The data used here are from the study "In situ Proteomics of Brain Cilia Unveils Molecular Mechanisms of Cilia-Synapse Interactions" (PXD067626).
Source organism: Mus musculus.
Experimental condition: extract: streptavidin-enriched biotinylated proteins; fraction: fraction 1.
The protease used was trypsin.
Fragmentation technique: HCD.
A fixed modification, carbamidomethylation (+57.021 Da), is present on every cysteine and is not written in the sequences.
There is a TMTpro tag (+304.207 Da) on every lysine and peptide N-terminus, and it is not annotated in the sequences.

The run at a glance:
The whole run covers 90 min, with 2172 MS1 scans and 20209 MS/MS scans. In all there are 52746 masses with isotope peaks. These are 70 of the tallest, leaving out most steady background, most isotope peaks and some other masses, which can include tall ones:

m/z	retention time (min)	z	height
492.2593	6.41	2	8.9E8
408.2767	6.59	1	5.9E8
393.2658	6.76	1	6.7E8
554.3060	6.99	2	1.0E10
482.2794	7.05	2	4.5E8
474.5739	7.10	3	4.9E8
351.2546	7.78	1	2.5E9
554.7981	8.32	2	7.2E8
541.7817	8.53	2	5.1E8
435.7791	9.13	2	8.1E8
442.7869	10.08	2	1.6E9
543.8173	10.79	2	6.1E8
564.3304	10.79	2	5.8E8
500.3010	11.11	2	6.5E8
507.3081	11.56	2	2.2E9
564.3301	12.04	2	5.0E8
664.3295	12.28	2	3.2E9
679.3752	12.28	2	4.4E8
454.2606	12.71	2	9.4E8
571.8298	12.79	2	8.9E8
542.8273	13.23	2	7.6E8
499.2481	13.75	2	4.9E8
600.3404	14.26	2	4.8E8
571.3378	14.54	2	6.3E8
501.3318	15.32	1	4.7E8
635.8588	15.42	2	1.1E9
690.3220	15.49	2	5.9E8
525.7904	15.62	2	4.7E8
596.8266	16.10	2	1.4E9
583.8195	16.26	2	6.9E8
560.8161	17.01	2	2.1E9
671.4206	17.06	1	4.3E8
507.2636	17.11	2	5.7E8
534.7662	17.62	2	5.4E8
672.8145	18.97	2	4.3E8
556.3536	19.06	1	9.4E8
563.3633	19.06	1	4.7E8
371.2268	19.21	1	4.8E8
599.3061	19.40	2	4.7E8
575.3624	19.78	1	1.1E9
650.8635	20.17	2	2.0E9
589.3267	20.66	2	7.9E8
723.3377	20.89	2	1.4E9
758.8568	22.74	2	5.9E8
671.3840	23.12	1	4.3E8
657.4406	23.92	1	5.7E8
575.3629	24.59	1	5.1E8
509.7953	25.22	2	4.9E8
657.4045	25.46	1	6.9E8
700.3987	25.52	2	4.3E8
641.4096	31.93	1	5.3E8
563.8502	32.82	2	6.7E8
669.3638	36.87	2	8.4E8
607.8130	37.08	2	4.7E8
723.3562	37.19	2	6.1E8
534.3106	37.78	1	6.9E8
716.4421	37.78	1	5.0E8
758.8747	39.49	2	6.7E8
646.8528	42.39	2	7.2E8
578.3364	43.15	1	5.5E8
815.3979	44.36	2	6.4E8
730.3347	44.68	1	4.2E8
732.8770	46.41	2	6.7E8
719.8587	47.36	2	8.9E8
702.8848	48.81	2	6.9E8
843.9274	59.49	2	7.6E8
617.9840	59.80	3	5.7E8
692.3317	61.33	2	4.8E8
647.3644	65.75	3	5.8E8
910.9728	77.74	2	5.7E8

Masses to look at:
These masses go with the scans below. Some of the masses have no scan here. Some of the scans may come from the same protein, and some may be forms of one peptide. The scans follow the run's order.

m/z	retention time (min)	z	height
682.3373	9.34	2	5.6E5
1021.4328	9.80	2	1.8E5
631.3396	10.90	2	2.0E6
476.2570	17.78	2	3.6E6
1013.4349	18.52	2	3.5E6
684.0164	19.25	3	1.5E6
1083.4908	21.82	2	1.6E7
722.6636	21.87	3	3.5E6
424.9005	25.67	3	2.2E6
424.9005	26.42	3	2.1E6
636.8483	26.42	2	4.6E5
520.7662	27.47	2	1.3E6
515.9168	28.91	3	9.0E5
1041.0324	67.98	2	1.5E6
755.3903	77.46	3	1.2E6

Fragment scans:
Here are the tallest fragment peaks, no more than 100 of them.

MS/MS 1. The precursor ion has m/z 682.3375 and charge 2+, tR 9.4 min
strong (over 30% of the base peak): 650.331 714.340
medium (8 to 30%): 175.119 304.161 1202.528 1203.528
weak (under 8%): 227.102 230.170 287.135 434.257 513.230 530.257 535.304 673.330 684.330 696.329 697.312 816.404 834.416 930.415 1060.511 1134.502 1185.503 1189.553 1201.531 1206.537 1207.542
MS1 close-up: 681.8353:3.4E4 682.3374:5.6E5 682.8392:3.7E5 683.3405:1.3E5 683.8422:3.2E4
Candidates:
- ETDPSPEER (99%)
Source protein: Band 4.1-like protein 1 (Epb41l1, Q9Z2H5)
Fragment assignments: [(175.12, "y1"), (304.16, "y2"), (530.26, "y4"), (714.34, "y6"), (930.42, "y8"), (434.26, "b1"), (535.30, "b2"), (650.33, "b3"), (834.42, "b5"), (1060.51, "b7"), (1189.55, "b8"), (287.14, "y2-NH3"), (513.23, "y4-NH3"), (696.33, "y6-H2O"), (697.31, "y6-NH3"), (816.40, "b5-H2O"), (673.33, "precursor-H2O++"), (227.10, "int. PE")]

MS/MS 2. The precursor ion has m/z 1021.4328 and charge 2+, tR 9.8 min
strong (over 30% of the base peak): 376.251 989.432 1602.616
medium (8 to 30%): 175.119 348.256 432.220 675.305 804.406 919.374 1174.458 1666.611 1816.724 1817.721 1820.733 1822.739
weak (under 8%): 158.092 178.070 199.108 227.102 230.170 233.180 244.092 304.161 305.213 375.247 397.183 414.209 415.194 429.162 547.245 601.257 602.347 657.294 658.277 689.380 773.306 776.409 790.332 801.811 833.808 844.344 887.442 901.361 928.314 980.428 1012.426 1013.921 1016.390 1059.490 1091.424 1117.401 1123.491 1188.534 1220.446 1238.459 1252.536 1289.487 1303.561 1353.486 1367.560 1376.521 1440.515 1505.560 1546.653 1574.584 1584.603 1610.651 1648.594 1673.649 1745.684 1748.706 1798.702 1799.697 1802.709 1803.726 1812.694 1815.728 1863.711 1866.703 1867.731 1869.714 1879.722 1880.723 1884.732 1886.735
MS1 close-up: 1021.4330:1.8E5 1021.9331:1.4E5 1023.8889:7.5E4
Candidates:
- APESDM[+15.9949]GDEDQDQER (99%)
Source protein: Band 4.1-like protein 1 (Epb41l1, Q9Z2H5)
Fragment assignments: [(175.12, "y1"), (304.16, "y2"), (432.22, "y3"), (547.25, "y4"), (675.31, "y5"), (790.33, "y6"), (919.37, "y7"), (1091.42, "y9"), (1238.46, "y10"), (1353.49, "y11"), (1440.52, "y12"), (1666.61, "y14"), (833.81, "y14++"), (376.25, "b1"), (602.35, "b3"), (689.38, "b4"), (804.41, "b5"), (1123.49, "b8"), (1252.54, "b9"), (1367.56, "b10"), (1610.65, "b12"), (1867.73, "b14"), (158.09, "y1-NH3"), (414.21, "y3-H2O"), (415.19, "y3-NH3"), (657.29, "y5-H2O"), (658.28, "y5-NH3"), (773.31, "y6-NH3"), (901.36, "y7-H2O"), (1016.39, "y8-H2O"), (1174.46, "y10-CH4SO"), (1220.45, "y10-H2O"), (1289.49, "y11-CH4SO"), (1376.52, "y12-CH4SO"), (1505.56, "y13-CH4SO"), (1602.62, "y14-CH4SO"), (1648.59, "y14-H2O"), (801.81, "y14-CH4SO++"), (887.44, "b6-CH4SO"), (1059.49, "b8-CH4SO"), (1188.53, "b9-CH4SO"), (1303.56, "b10-CH4SO"), (1546.65, "b12-CH4SO"), (348.26, "a1"), (776.41, "a5"), (989.43, "precursor-CH4SO++"), (1012.43, "precursor-H2O++"), (199.11, "int. PE-CO"), (227.10, "int. PE"), (244.09, "int. DQ"), (429.16, "int. PESD"), (305.21, "intact tag")]

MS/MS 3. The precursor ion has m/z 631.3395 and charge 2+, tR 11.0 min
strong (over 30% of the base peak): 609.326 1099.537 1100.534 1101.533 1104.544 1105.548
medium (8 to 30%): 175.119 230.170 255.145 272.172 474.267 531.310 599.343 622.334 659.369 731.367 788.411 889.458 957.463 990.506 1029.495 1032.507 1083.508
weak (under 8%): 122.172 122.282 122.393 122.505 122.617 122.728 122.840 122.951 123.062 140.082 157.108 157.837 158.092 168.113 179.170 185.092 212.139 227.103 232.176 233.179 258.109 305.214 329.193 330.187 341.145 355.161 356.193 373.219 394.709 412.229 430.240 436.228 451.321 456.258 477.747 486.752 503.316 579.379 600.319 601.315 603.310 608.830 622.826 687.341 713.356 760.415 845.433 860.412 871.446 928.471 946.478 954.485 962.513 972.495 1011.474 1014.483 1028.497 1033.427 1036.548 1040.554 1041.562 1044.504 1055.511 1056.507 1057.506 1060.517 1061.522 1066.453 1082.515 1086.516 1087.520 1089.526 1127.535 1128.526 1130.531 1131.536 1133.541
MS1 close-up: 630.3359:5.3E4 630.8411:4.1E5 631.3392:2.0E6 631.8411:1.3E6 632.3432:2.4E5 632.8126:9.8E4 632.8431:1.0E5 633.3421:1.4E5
Candidates:
- PEQETTPR (99%)
Source protein: Band 4.1-like protein 1 (Epb41l1, Q9Z2H5)
Fragment assignments: [(175.12, "y1"), (272.17, "y2"), (373.22, "y3"), (474.27, "y4"), (603.31, "y5"), (731.37, "y6"), (860.41, "y7"), (531.31, "b2"), (659.37, "b3"), (788.41, "b4"), (889.46, "b5"), (990.51, "b6"), (157.11, "y1-H2O"), (158.09, "y1-NH3"), (255.15, "y2-NH3"), (356.19, "y3-NH3"), (456.26, "y4-H2O"), (713.36, "y6-H2O"), (871.45, "b5-H2O"), (972.50, "b6-H2O"), (503.32, "a2"), (760.42, "a4"), (962.51, "a6"), (622.33, "precursor-H2O++"), (622.83, "precursor-NH3++"), (305.21, "intact tag")]

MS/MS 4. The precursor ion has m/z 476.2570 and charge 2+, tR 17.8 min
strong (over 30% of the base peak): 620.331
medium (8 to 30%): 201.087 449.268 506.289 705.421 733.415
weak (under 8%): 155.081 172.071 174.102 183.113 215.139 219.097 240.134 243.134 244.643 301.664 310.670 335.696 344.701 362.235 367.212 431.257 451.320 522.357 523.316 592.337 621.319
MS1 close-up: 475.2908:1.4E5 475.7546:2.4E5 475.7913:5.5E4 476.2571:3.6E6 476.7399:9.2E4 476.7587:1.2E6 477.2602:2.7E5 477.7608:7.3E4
Candidates:
- GSGNLEA (98%)
Source protein: T-complex protein 1 subunit beta (Cct2, P80314)
Fragment assignments: [(219.10, "y2"), (362.24, "b1"), (449.27, "b2"), (506.29, "b3"), (620.33, "b4"), (733.42, "b5"), (201.09, "y2-H2O"), (431.26, "b2-H2O"), (592.34, "a4"), (705.42, "a5"), (172.07, "int. GN"), (215.14, "int. LE-CO"), (243.13, "int. LE")]

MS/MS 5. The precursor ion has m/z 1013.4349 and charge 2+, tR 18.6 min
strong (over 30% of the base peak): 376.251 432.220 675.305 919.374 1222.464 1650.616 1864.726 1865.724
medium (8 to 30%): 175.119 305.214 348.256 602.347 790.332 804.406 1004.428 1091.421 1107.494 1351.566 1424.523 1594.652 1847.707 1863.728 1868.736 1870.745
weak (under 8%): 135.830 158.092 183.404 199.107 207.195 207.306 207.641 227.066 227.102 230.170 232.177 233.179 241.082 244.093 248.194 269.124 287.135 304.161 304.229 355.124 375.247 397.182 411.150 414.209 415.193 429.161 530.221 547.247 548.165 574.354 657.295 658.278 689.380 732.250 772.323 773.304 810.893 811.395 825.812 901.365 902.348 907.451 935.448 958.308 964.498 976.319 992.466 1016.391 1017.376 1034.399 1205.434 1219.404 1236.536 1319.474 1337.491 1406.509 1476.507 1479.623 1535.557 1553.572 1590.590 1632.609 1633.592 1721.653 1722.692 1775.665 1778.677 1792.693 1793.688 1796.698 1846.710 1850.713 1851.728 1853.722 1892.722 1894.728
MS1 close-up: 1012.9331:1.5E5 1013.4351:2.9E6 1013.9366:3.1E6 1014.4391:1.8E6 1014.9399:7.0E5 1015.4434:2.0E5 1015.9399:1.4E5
Relative to scan 2, the neutral mass is about 16.00 Da lighter. Shared peaks include that scan's y1, y2, y3, y4, y5, y6, y7 and y9. Moved by the same mass: that scan's b8 to 1107.49, b9 to 1236.54, b10 to 1351.57, b12 to 1594.65, y10 to 1222.46.
Candidates:
- APESDMGDEDQDQER (99%)
Source protein: Band 4.1-like protein 1 (Epb41l1, Q9Z2H5)
Fragment assignments: [(175.12, "y1"), (304.16, "y2"), (432.22, "y3"), (547.25, "y4"), (675.31, "y5"), (790.33, "y6"), (919.37, "y7"), (1034.40, "y8"), (1091.42, "y9"), (1222.46, "y10"), (1337.49, "y11"), (1424.52, "y12"), (1553.57, "y13"), (1650.62, "y14"), (825.81, "y14++"), (376.25, "b1"), (602.35, "b3"), (689.38, "b4"), (804.41, "b5"), (935.45, "b6"), (992.47, "b7"), (1107.49, "b8"), (1236.54, "b9"), (1351.57, "b10"), (1479.62, "b11"), (1594.65, "b12"), (1722.69, "b13"), (158.09, "y1-NH3"), (287.14, "y2-NH3"), (414.21, "y3-H2O"), (415.19, "y3-NH3"), (530.22, "y4-NH3"), (657.30, "y5-H2O"), (658.28, "y5-NH3"), (772.32, "y6-H2O"), (773.30, "y6-NH3"), (901.37, "y7-H2O"), (902.35, "y7-NH3"), (1016.39, "y8-H2O"), (1017.38, "y8-NH3"), (1205.43, "y10-NH3"), (1319.47, "y11-H2O"), (1406.51, "y12-H2O"), (1535.56, "y13-H2O"), (1632.61, "y14-H2O"), (1633.59, "y14-NH3"), (348.26, "a1"), (574.35, "a3"), (907.45, "a6"), (1004.43, "precursor-H2O++"), (199.11, "int. PE-CO"), (227.10, "int. PE"), (244.09, "int. DQ"), (429.16, "int. PESD"), (305.21, "intact tag")]

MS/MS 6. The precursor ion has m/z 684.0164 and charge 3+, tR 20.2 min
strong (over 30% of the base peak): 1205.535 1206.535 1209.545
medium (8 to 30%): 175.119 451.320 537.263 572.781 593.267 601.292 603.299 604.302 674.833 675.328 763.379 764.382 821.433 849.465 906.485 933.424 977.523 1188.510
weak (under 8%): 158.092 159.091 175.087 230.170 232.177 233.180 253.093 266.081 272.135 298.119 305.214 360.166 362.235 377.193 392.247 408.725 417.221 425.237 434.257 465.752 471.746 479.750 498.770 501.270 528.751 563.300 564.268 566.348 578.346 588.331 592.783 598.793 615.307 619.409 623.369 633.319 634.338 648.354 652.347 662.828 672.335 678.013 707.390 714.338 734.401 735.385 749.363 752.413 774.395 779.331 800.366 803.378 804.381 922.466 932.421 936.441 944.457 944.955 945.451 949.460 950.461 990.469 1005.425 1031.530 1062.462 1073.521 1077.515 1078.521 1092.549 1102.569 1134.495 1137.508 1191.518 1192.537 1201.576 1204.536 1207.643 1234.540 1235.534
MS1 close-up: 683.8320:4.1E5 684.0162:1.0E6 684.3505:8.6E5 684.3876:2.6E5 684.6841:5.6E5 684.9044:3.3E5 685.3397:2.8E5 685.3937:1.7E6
Candidates:
- SVSENHDAGPEGDK (99%)
Source protein: Band 4.1-like protein 1 (Epb41l1, Q9Z2H5)
Fragment assignments: [(451.32, "y1"), (566.35, "y2"), (623.37, "y3"), (752.41, "y4"), (849.47, "y5"), (425.24, "y5++"), (906.49, "y6"), (977.52, "y7"), (1092.55, "y8"), (615.31, "y9++"), (672.34, "y10++"), (392.25, "b1"), (578.35, "b3"), (707.39, "b4"), (821.43, "b5"), (479.75, "b6++"), (1073.52, "b7"), (537.26, "b7++"), (572.78, "b8++"), (1201.58, "b9"), (601.29, "b9++"), (714.34, "b11++"), (800.37, "b13++"), (734.40, "y4-H2O"), (735.39, "y4-NH3"), (528.75, "b7-NH3++"), (564.27, "b8-NH3++"), (592.78, "b9-NH3++"), (678.01, "precursor-H2O+++"), (305.21, "intact tag")]

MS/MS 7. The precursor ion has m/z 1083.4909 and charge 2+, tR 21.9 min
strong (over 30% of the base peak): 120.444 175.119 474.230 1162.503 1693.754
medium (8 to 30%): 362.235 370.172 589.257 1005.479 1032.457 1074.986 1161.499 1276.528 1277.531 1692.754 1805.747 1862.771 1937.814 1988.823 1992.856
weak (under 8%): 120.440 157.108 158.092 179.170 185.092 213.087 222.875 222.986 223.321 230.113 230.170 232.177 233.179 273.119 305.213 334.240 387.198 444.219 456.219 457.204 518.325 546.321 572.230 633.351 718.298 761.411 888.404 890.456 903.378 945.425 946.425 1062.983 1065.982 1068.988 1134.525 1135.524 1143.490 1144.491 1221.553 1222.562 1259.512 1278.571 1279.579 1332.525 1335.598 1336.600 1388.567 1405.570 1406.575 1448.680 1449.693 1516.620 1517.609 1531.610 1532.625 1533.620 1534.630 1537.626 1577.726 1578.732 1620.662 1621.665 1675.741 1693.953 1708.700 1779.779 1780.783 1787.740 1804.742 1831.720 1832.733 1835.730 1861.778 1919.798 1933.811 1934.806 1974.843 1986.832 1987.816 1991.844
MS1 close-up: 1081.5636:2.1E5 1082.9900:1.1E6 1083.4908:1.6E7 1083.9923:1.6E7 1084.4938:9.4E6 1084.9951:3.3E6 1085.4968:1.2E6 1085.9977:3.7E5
Candidates:
- GPSSQEDESGGLEDSPDR (99%)
Source protein: Band 4.1-like protein 1 (Epb41l1, Q9Z2H5)
Fragment assignments: [(175.12, "y1"), (387.20, "y3"), (474.23, "y4"), (589.26, "y5"), (718.30, "y6"), (888.40, "y8"), (945.43, "y9"), (1032.46, "y10"), (1161.50, "y11"), (1276.53, "y12"), (1405.57, "y13"), (1533.62, "y14"), (1620.66, "y15"), (1804.74, "y17"), (362.24, "b1"), (546.32, "b3"), (633.35, "b4"), (761.41, "b5"), (890.46, "b6"), (1005.48, "b7"), (1134.53, "b8"), (1221.55, "b9"), (1278.57, "b10"), (1335.60, "b11"), (1448.68, "b12"), (1577.73, "b13"), (1692.75, "b14"), (1779.78, "b15"), (1991.84, "b17"), (157.11, "y1-H2O"), (158.09, "y1-NH3"), (273.12, "y2-NH3"), (370.17, "y3-NH3"), (456.22, "y4-H2O"), (457.20, "y4-NH3"), (572.23, "y5-NH3"), (1143.49, "y11-H2O"), (1974.84, "b17-NH3"), (334.24, "a1"), (518.33, "a3"), (1074.99, "precursor-NH3++"), (185.09, "int. PS"), (213.09, "int. PD"), (305.21, "intact tag"), (946.43, "y9 iso1"), (1135.52, "b8 iso1"), (1144.49, "y11-H2O iso1"), (1222.56, "b9 iso1"), (1277.53, "y12 iso1"), (1336.60, "b11 iso1"), (1406.58, "y13 iso1"), (1534.63, "y14 iso1")]

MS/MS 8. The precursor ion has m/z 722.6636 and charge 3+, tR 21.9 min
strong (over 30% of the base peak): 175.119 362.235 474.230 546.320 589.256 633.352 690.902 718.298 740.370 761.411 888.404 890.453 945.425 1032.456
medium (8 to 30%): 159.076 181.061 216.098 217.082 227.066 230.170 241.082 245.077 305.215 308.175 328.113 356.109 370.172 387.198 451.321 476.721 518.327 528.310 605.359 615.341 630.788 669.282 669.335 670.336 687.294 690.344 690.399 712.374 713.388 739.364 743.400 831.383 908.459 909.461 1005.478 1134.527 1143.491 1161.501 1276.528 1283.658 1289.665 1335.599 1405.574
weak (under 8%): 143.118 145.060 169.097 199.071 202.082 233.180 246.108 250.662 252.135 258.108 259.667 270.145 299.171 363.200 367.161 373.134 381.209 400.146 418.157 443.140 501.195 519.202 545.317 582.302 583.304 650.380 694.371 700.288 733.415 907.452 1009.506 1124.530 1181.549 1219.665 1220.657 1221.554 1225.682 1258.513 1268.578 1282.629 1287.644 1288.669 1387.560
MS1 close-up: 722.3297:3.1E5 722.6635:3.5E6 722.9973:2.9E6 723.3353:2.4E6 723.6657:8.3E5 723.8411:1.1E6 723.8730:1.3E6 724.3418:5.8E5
Same neutral mass as scan 7, at another charge and at about the same time. The peaks in common include that scan's y5, y6, y8, y9, y10, y11, y12 and y13.
Candidates:
- GPSSQEDESGGLEDSPDR (99%)
Source protein: Band 4.1-like protein 1 (Epb41l1, Q9Z2H5)
Fragment assignments: [(175.12, "y1"), (387.20, "y3"), (474.23, "y4"), (589.26, "y5"), (718.30, "y6"), (831.38, "y7"), (888.40, "y8"), (945.43, "y9"), (1032.46, "y10"), (1161.50, "y11"), (1276.53, "y12"), (1405.57, "y13"), (362.24, "b1"), (546.32, "b3"), (633.35, "b4"), (761.41, "b5"), (890.45, "b6"), (1005.48, "b7"), (1134.53, "b8"), (1221.55, "b9"), (1335.60, "b11"), (370.17, "y3-NH3"), (700.29, "y6-H2O"), (1143.49, "y11-H2O"), (1258.51, "y12-H2O"), (1387.56, "y13-H2O"), (528.31, "b3-H2O"), (615.34, "b4-H2O"), (743.40, "b5-H2O"), (518.33, "a3"), (605.36, "a4"), (733.42, "a5"), (145.06, "int. SG"), (199.07, "int. ES-H2O"), (202.08, "int. SGG"), (216.10, "int. SQ"), (217.08, "int. ES"), (227.07, "int. ED-H2O"), (245.08, "int. ED"), (258.11, "int. QE"), (373.13, "int. QED"), (305.22, "intact tag")]

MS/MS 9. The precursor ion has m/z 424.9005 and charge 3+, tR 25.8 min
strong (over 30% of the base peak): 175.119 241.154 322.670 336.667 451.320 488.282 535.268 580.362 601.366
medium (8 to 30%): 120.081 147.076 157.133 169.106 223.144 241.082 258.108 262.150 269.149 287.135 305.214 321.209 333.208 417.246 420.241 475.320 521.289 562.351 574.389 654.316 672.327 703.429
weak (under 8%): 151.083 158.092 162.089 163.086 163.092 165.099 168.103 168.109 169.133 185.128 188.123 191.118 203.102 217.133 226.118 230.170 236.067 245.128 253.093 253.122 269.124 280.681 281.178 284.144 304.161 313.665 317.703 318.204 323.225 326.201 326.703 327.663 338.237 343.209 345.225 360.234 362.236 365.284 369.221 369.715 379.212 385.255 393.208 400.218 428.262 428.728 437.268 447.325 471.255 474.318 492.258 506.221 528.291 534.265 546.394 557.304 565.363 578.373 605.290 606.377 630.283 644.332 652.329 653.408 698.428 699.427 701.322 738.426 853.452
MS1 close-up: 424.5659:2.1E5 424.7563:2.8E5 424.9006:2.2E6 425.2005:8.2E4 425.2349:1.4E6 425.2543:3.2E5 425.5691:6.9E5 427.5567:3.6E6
Candidates:
- DN[+0.9840]HLAIER (99%)
Source protein: Band 4.1-like protein 1 (Epb41l1, Q9Z2H5)
Fragment assignments: [(175.12, "y1"), (304.16, "y2"), (417.25, "y3"), (488.28, "y4"), (601.37, "y5"), (738.43, "y6"), (369.72, "y6++"), (853.45, "y7"), (420.24, "b1"), (535.27, "b2"), (672.33, "b3"), (336.67, "b3++"), (393.21, "b4++"), (428.73, "b5++"), (158.09, "y1-NH3"), (287.14, "y2-NH3"), (400.22, "y3-NH3"), (471.26, "y4-NH3"), (654.32, "b3-H2O"), (327.66, "b3-H2O++"), (644.33, "a3"), (305.21, "intact tag")]

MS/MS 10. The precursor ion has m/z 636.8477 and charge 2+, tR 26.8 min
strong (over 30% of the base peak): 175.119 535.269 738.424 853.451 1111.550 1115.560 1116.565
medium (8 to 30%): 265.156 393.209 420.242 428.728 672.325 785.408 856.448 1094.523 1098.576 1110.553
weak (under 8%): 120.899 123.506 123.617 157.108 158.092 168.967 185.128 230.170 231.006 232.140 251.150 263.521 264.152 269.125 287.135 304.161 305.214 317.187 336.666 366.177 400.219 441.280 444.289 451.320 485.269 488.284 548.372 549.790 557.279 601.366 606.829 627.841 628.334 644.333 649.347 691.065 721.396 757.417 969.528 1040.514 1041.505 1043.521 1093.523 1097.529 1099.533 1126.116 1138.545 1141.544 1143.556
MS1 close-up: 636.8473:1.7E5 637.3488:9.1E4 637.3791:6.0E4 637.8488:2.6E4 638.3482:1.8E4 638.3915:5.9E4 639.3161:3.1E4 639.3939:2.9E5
Same neutral mass as scan 9, in a different charge state. Recurring here: scan 9's b4++, b5++, y1, y2, y4, y5, y6 and y7.
Candidates:
- DN[+0.9840]HLAIER (99%)
Source protein: Band 4.1-like protein 1 (Epb41l1, Q9Z2H5)
Fragment assignments: [(175.12, "y1"), (304.16, "y2"), (488.28, "y4"), (601.37, "y5"), (738.42, "y6"), (853.45, "y7"), (420.24, "b1"), (535.27, "b2"), (672.33, "b3"), (785.41, "b4"), (393.21, "b4++"), (856.45, "b5"), (428.73, "b5++"), (969.53, "b6"), (485.27, "b6++"), (1098.58, "b7"), (549.79, "b7++"), (157.11, "y1-H2O"), (158.09, "y1-NH3"), (287.14, "y2-NH3"), (400.22, "y3-NH3"), (721.40, "y6-NH3"), (644.33, "a3"), (757.42, "a4"), (627.84, "precursor-H2O++"), (628.33, "precursor-NH3++"), (185.13, "int. LA"), (251.15, "int. HL"), (366.18, "int. N[+0.9840]HL"), (305.21, "intact tag")]

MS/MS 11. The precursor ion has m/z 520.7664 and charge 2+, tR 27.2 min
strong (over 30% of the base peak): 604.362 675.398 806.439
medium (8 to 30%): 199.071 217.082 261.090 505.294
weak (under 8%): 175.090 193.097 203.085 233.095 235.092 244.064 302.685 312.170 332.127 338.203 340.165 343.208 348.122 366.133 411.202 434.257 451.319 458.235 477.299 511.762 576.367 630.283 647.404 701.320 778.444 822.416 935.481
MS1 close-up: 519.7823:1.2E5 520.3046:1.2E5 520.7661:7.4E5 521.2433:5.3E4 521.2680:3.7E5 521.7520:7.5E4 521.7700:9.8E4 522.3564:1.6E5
Candidates:
- EAVAMES (99%)
Source protein: T-complex protein 1 subunit beta (Cct2, P80314)
Fragment assignments: [(235.09, "y2"), (366.13, "y3"), (434.26, "b1"), (505.29, "b2"), (604.36, "b3"), (675.40, "b4"), (806.44, "b5"), (935.48, "b6"), (217.08, "y2-H2O"), (348.12, "y3-H2O"), (477.30, "a2"), (576.37, "a3"), (647.40, "a4"), (778.44, "a5"), (511.76, "precursor-H2O++"), (175.09, "int. AM-CO"), (203.09, "int. AM"), (233.10, "int. ME-CO"), (261.09, "int. ME"), (332.13, "int. AME")]

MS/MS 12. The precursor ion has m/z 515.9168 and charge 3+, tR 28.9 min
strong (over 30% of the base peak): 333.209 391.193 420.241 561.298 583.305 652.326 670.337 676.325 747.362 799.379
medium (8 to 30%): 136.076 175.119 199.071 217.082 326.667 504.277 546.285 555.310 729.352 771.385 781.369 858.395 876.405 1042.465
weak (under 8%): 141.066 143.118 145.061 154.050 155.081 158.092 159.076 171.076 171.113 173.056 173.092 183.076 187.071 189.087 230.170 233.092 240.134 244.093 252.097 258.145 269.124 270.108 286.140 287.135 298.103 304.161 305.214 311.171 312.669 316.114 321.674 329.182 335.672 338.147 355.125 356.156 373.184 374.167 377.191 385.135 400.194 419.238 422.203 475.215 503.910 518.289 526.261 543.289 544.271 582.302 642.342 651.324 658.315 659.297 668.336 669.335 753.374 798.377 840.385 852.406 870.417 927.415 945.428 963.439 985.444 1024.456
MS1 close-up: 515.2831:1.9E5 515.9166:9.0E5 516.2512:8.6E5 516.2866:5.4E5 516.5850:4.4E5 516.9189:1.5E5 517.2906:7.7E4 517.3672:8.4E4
Candidates:
- DYSEADGLSER (99%)
Source protein: Band 4.1-like protein 1 (Epb41l1, Q9Z2H5)
Fragment assignments: [(175.12, "y1"), (304.16, "y2"), (391.19, "y3"), (504.28, "y4"), (561.30, "y5"), (676.33, "y6"), (747.36, "y7"), (876.41, "y8"), (963.44, "y9"), (420.24, "b1"), (583.31, "b2"), (670.34, "b3"), (799.38, "b4"), (870.42, "b5"), (985.44, "b6"), (1042.47, "b7"), (158.09, "y1-NH3"), (287.14, "y2-NH3"), (373.18, "y3-H2O"), (374.17, "y3-NH3"), (543.29, "y5-H2O"), (544.27, "y5-NH3"), (658.32, "y6-H2O"), (659.30, "y6-NH3"), (729.35, "y7-H2O"), (858.40, "y8-H2O"), (945.43, "y9-H2O"), (652.33, "b3-H2O"), (781.37, "b4-H2O"), (852.41, "b5-H2O"), (1024.46, "b7-H2O"), (555.31, "a2"), (642.34, "a3"), (771.39, "a4"), (143.12, "int. GL-CO"), (145.06, "int. DG-CO"), (159.08, "int. AD-CO"), (171.11, "int. GL"), (173.06, "int. DG"), (187.07, "int. AD"), (189.09, "int. SE-CO"), (199.07, "int. SE-H2O"), (217.08, "int. SE"), (240.13, "int. GLS-H2O"), (244.09, "int. ADG"), (258.15, "int. GLS"), (286.14, "int. DGL"), (298.10, "int. EAD-H2O"), (316.11, "int. EAD"), (136.08, "imm(Y)"), (305.21, "intact tag")]

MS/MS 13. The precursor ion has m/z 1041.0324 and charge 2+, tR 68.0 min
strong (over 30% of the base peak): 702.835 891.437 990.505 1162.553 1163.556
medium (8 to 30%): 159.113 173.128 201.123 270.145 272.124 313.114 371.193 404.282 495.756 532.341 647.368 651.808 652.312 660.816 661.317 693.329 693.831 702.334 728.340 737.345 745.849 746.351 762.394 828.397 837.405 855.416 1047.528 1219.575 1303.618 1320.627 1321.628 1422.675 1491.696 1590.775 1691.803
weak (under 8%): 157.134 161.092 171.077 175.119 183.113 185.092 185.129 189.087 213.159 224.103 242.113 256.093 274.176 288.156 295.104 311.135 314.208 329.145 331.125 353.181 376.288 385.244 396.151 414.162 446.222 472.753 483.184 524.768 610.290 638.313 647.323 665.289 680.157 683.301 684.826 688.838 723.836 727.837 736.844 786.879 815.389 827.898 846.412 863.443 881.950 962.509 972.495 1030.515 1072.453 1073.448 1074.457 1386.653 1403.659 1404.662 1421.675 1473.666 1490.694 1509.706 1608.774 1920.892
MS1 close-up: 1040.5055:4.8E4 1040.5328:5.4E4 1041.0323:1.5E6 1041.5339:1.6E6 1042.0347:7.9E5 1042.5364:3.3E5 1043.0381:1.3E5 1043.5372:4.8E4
Candidates:
- VQDDEVGDGTTSVTVLAA (99%)
Source protein: T-complex protein 1 subunit beta (Cct2, P80314)
Fragment assignments: [(161.09, "y2"), (274.18, "y3"), (404.28, "b1"), (532.34, "b2"), (647.37, "b3"), (762.39, "b4"), (891.44, "b5"), (990.51, "b6"), (1047.53, "b7"), (1162.55, "b8"), (1219.58, "b9"), (1320.63, "b10"), (1421.68, "b11"), (972.50, "b6-H2O"), (1403.66, "b11-H2O"), (1490.69, "b12-H2O"), (1691.80, "b14-NH3"), (376.29, "a1"), (863.44, "a5"), (962.51, "a6"), (157.13, "int. LA-CO"), (171.08, "int. TS-H2O"), (173.13, "int. VT-CO"), (183.11, "int. VT-H2O"), (185.13, "int. LA"), (189.09, "int. TS"), (201.12, "int. VT"), (213.16, "int. VL"), (270.15, "int. TSV-H2O"), (272.12, "int. VGD"), (288.16, "int. TSV"), (314.21, "int. TVL"), (329.15, "int. VGDG"), (331.13, "int. GDGT"), (385.24, "int. TVLA"), (1163.56, "b8 iso1"), (1321.63, "b10 iso1")]

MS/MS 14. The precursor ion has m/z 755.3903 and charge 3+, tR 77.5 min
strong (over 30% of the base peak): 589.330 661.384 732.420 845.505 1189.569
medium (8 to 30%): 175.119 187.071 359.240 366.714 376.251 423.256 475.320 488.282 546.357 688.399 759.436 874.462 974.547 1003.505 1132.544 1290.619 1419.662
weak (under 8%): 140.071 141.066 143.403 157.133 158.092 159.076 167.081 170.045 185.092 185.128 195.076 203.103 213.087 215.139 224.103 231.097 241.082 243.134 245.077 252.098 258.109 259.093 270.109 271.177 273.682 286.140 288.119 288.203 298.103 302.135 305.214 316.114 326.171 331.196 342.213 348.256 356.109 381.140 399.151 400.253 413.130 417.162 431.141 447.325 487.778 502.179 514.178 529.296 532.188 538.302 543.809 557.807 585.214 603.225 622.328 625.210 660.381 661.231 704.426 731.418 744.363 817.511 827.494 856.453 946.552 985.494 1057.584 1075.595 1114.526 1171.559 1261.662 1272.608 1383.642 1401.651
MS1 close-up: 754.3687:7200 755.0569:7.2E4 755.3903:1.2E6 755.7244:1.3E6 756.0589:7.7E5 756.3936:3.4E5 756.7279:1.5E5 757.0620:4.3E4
Candidates:
- AVADALETGEEDAVTEALR (99%)
Source protein: Chaperone Ric-8A (Ric8a, Q3TIR3)
Fragment assignments: [(175.12, "y1"), (288.20, "y2"), (359.24, "y3"), (488.28, "y4"), (589.33, "y5"), (688.40, "y6"), (759.44, "y7"), (874.46, "y8"), (1003.51, "y9"), (1132.54, "y10"), (1189.57, "y11"), (1290.62, "y12"), (1419.66, "y13"), (376.25, "b1"), (475.32, "b2"), (546.36, "b3"), (661.38, "b4"), (732.42, "b5"), (845.51, "b6"), (974.55, "b7"), (1075.60, "b8"), (1261.66, "b10"), (158.09, "y1-NH3"), (271.18, "y2-NH3"), (342.21, "y3-NH3"), (856.45, "y8-H2O"), (985.49, "y9-H2O"), (1171.56, "y11-H2O"), (1272.61, "y12-H2O"), (1401.65, "y13-H2O"), (827.49, "b6-H2O"), (1057.58, "b8-H2O"), (348.26, "a1"), (447.33, "a2"), (704.43, "a5"), (817.51, "a6"), (946.55, "a7"), (141.07, "int. TG-H2O"), (157.13, "int. AL-CO"), (159.08, "int. TG"), (185.13, "int. AL"), (187.07, "int. AD"), (203.10, "int. ET-CO"), (213.09, "int. ET-H2O"), (215.14, "int. LE-CO"), (231.10, "int. ET"), (241.08, "int. EE-H2O"), (243.13, "int. LE"), (245.08, "int. ED"), (258.11, "int. ADA"), (259.09, "int. EE"), (270.11, "int. ETG-H2O"), (286.14, "int. VAD"), (288.12, "int. ETG"), (298.10, "int. GEE-H2O"), (302.14, "int. TEA"), (316.11, "int. GEE"), (417.16, "int. ETGE"), (431.14, "int. GEED"), (305.21, "intact tag")]

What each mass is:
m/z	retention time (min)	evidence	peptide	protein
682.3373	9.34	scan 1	ETDPSPEER	Epb41l1
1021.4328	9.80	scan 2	APESDM[+15.9949]GDEDQDQER	Epb41l1
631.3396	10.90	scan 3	PEQETTPR	Epb41l1
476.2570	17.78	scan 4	GSGNLEA	Cct2
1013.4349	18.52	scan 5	APESDMGDEDQDQER	Epb41l1
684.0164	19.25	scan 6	SVSENHDAGPEGDK	Epb41l1
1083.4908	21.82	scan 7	GPSSQEDESGGLEDSPDR	Epb41l1
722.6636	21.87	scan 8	GPSSQEDESGGLEDSPDR	Epb41l1
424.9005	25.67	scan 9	DN[+0.9840]HLAIER	Epb41l1
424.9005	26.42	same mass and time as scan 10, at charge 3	DN[+0.9840]HLAIER	Epb41l1
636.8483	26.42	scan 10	DN[+0.9840]HLAIER	Epb41l1
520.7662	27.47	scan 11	EAVAMES	Cct2
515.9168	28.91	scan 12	DYSEADGLSER	Epb41l1
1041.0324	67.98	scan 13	VQDDEVGDGTTSVTVLAA	Cct2
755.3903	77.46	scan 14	AVADALETGEEDAVTEALR	Ric8a

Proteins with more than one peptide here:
- Scans 1, 2, 3, 5, 6, 7, 8, 9, 10 and 12: 7 peptides of Band 4.1-like protein 1 (Epb41l1, Q9Z2H5). These scans cover residues 67-77, 441-454, 484-491, 575-589, 596-603, 663-680 and 864-872 of its 879 residues.
- Scans 4, 11 and 13: 3 peptides of T-complex protein 1 subunit beta (Cct2, P80314). These scans cover residues 90-107, 192-198 and 432-438 of its 535 residues.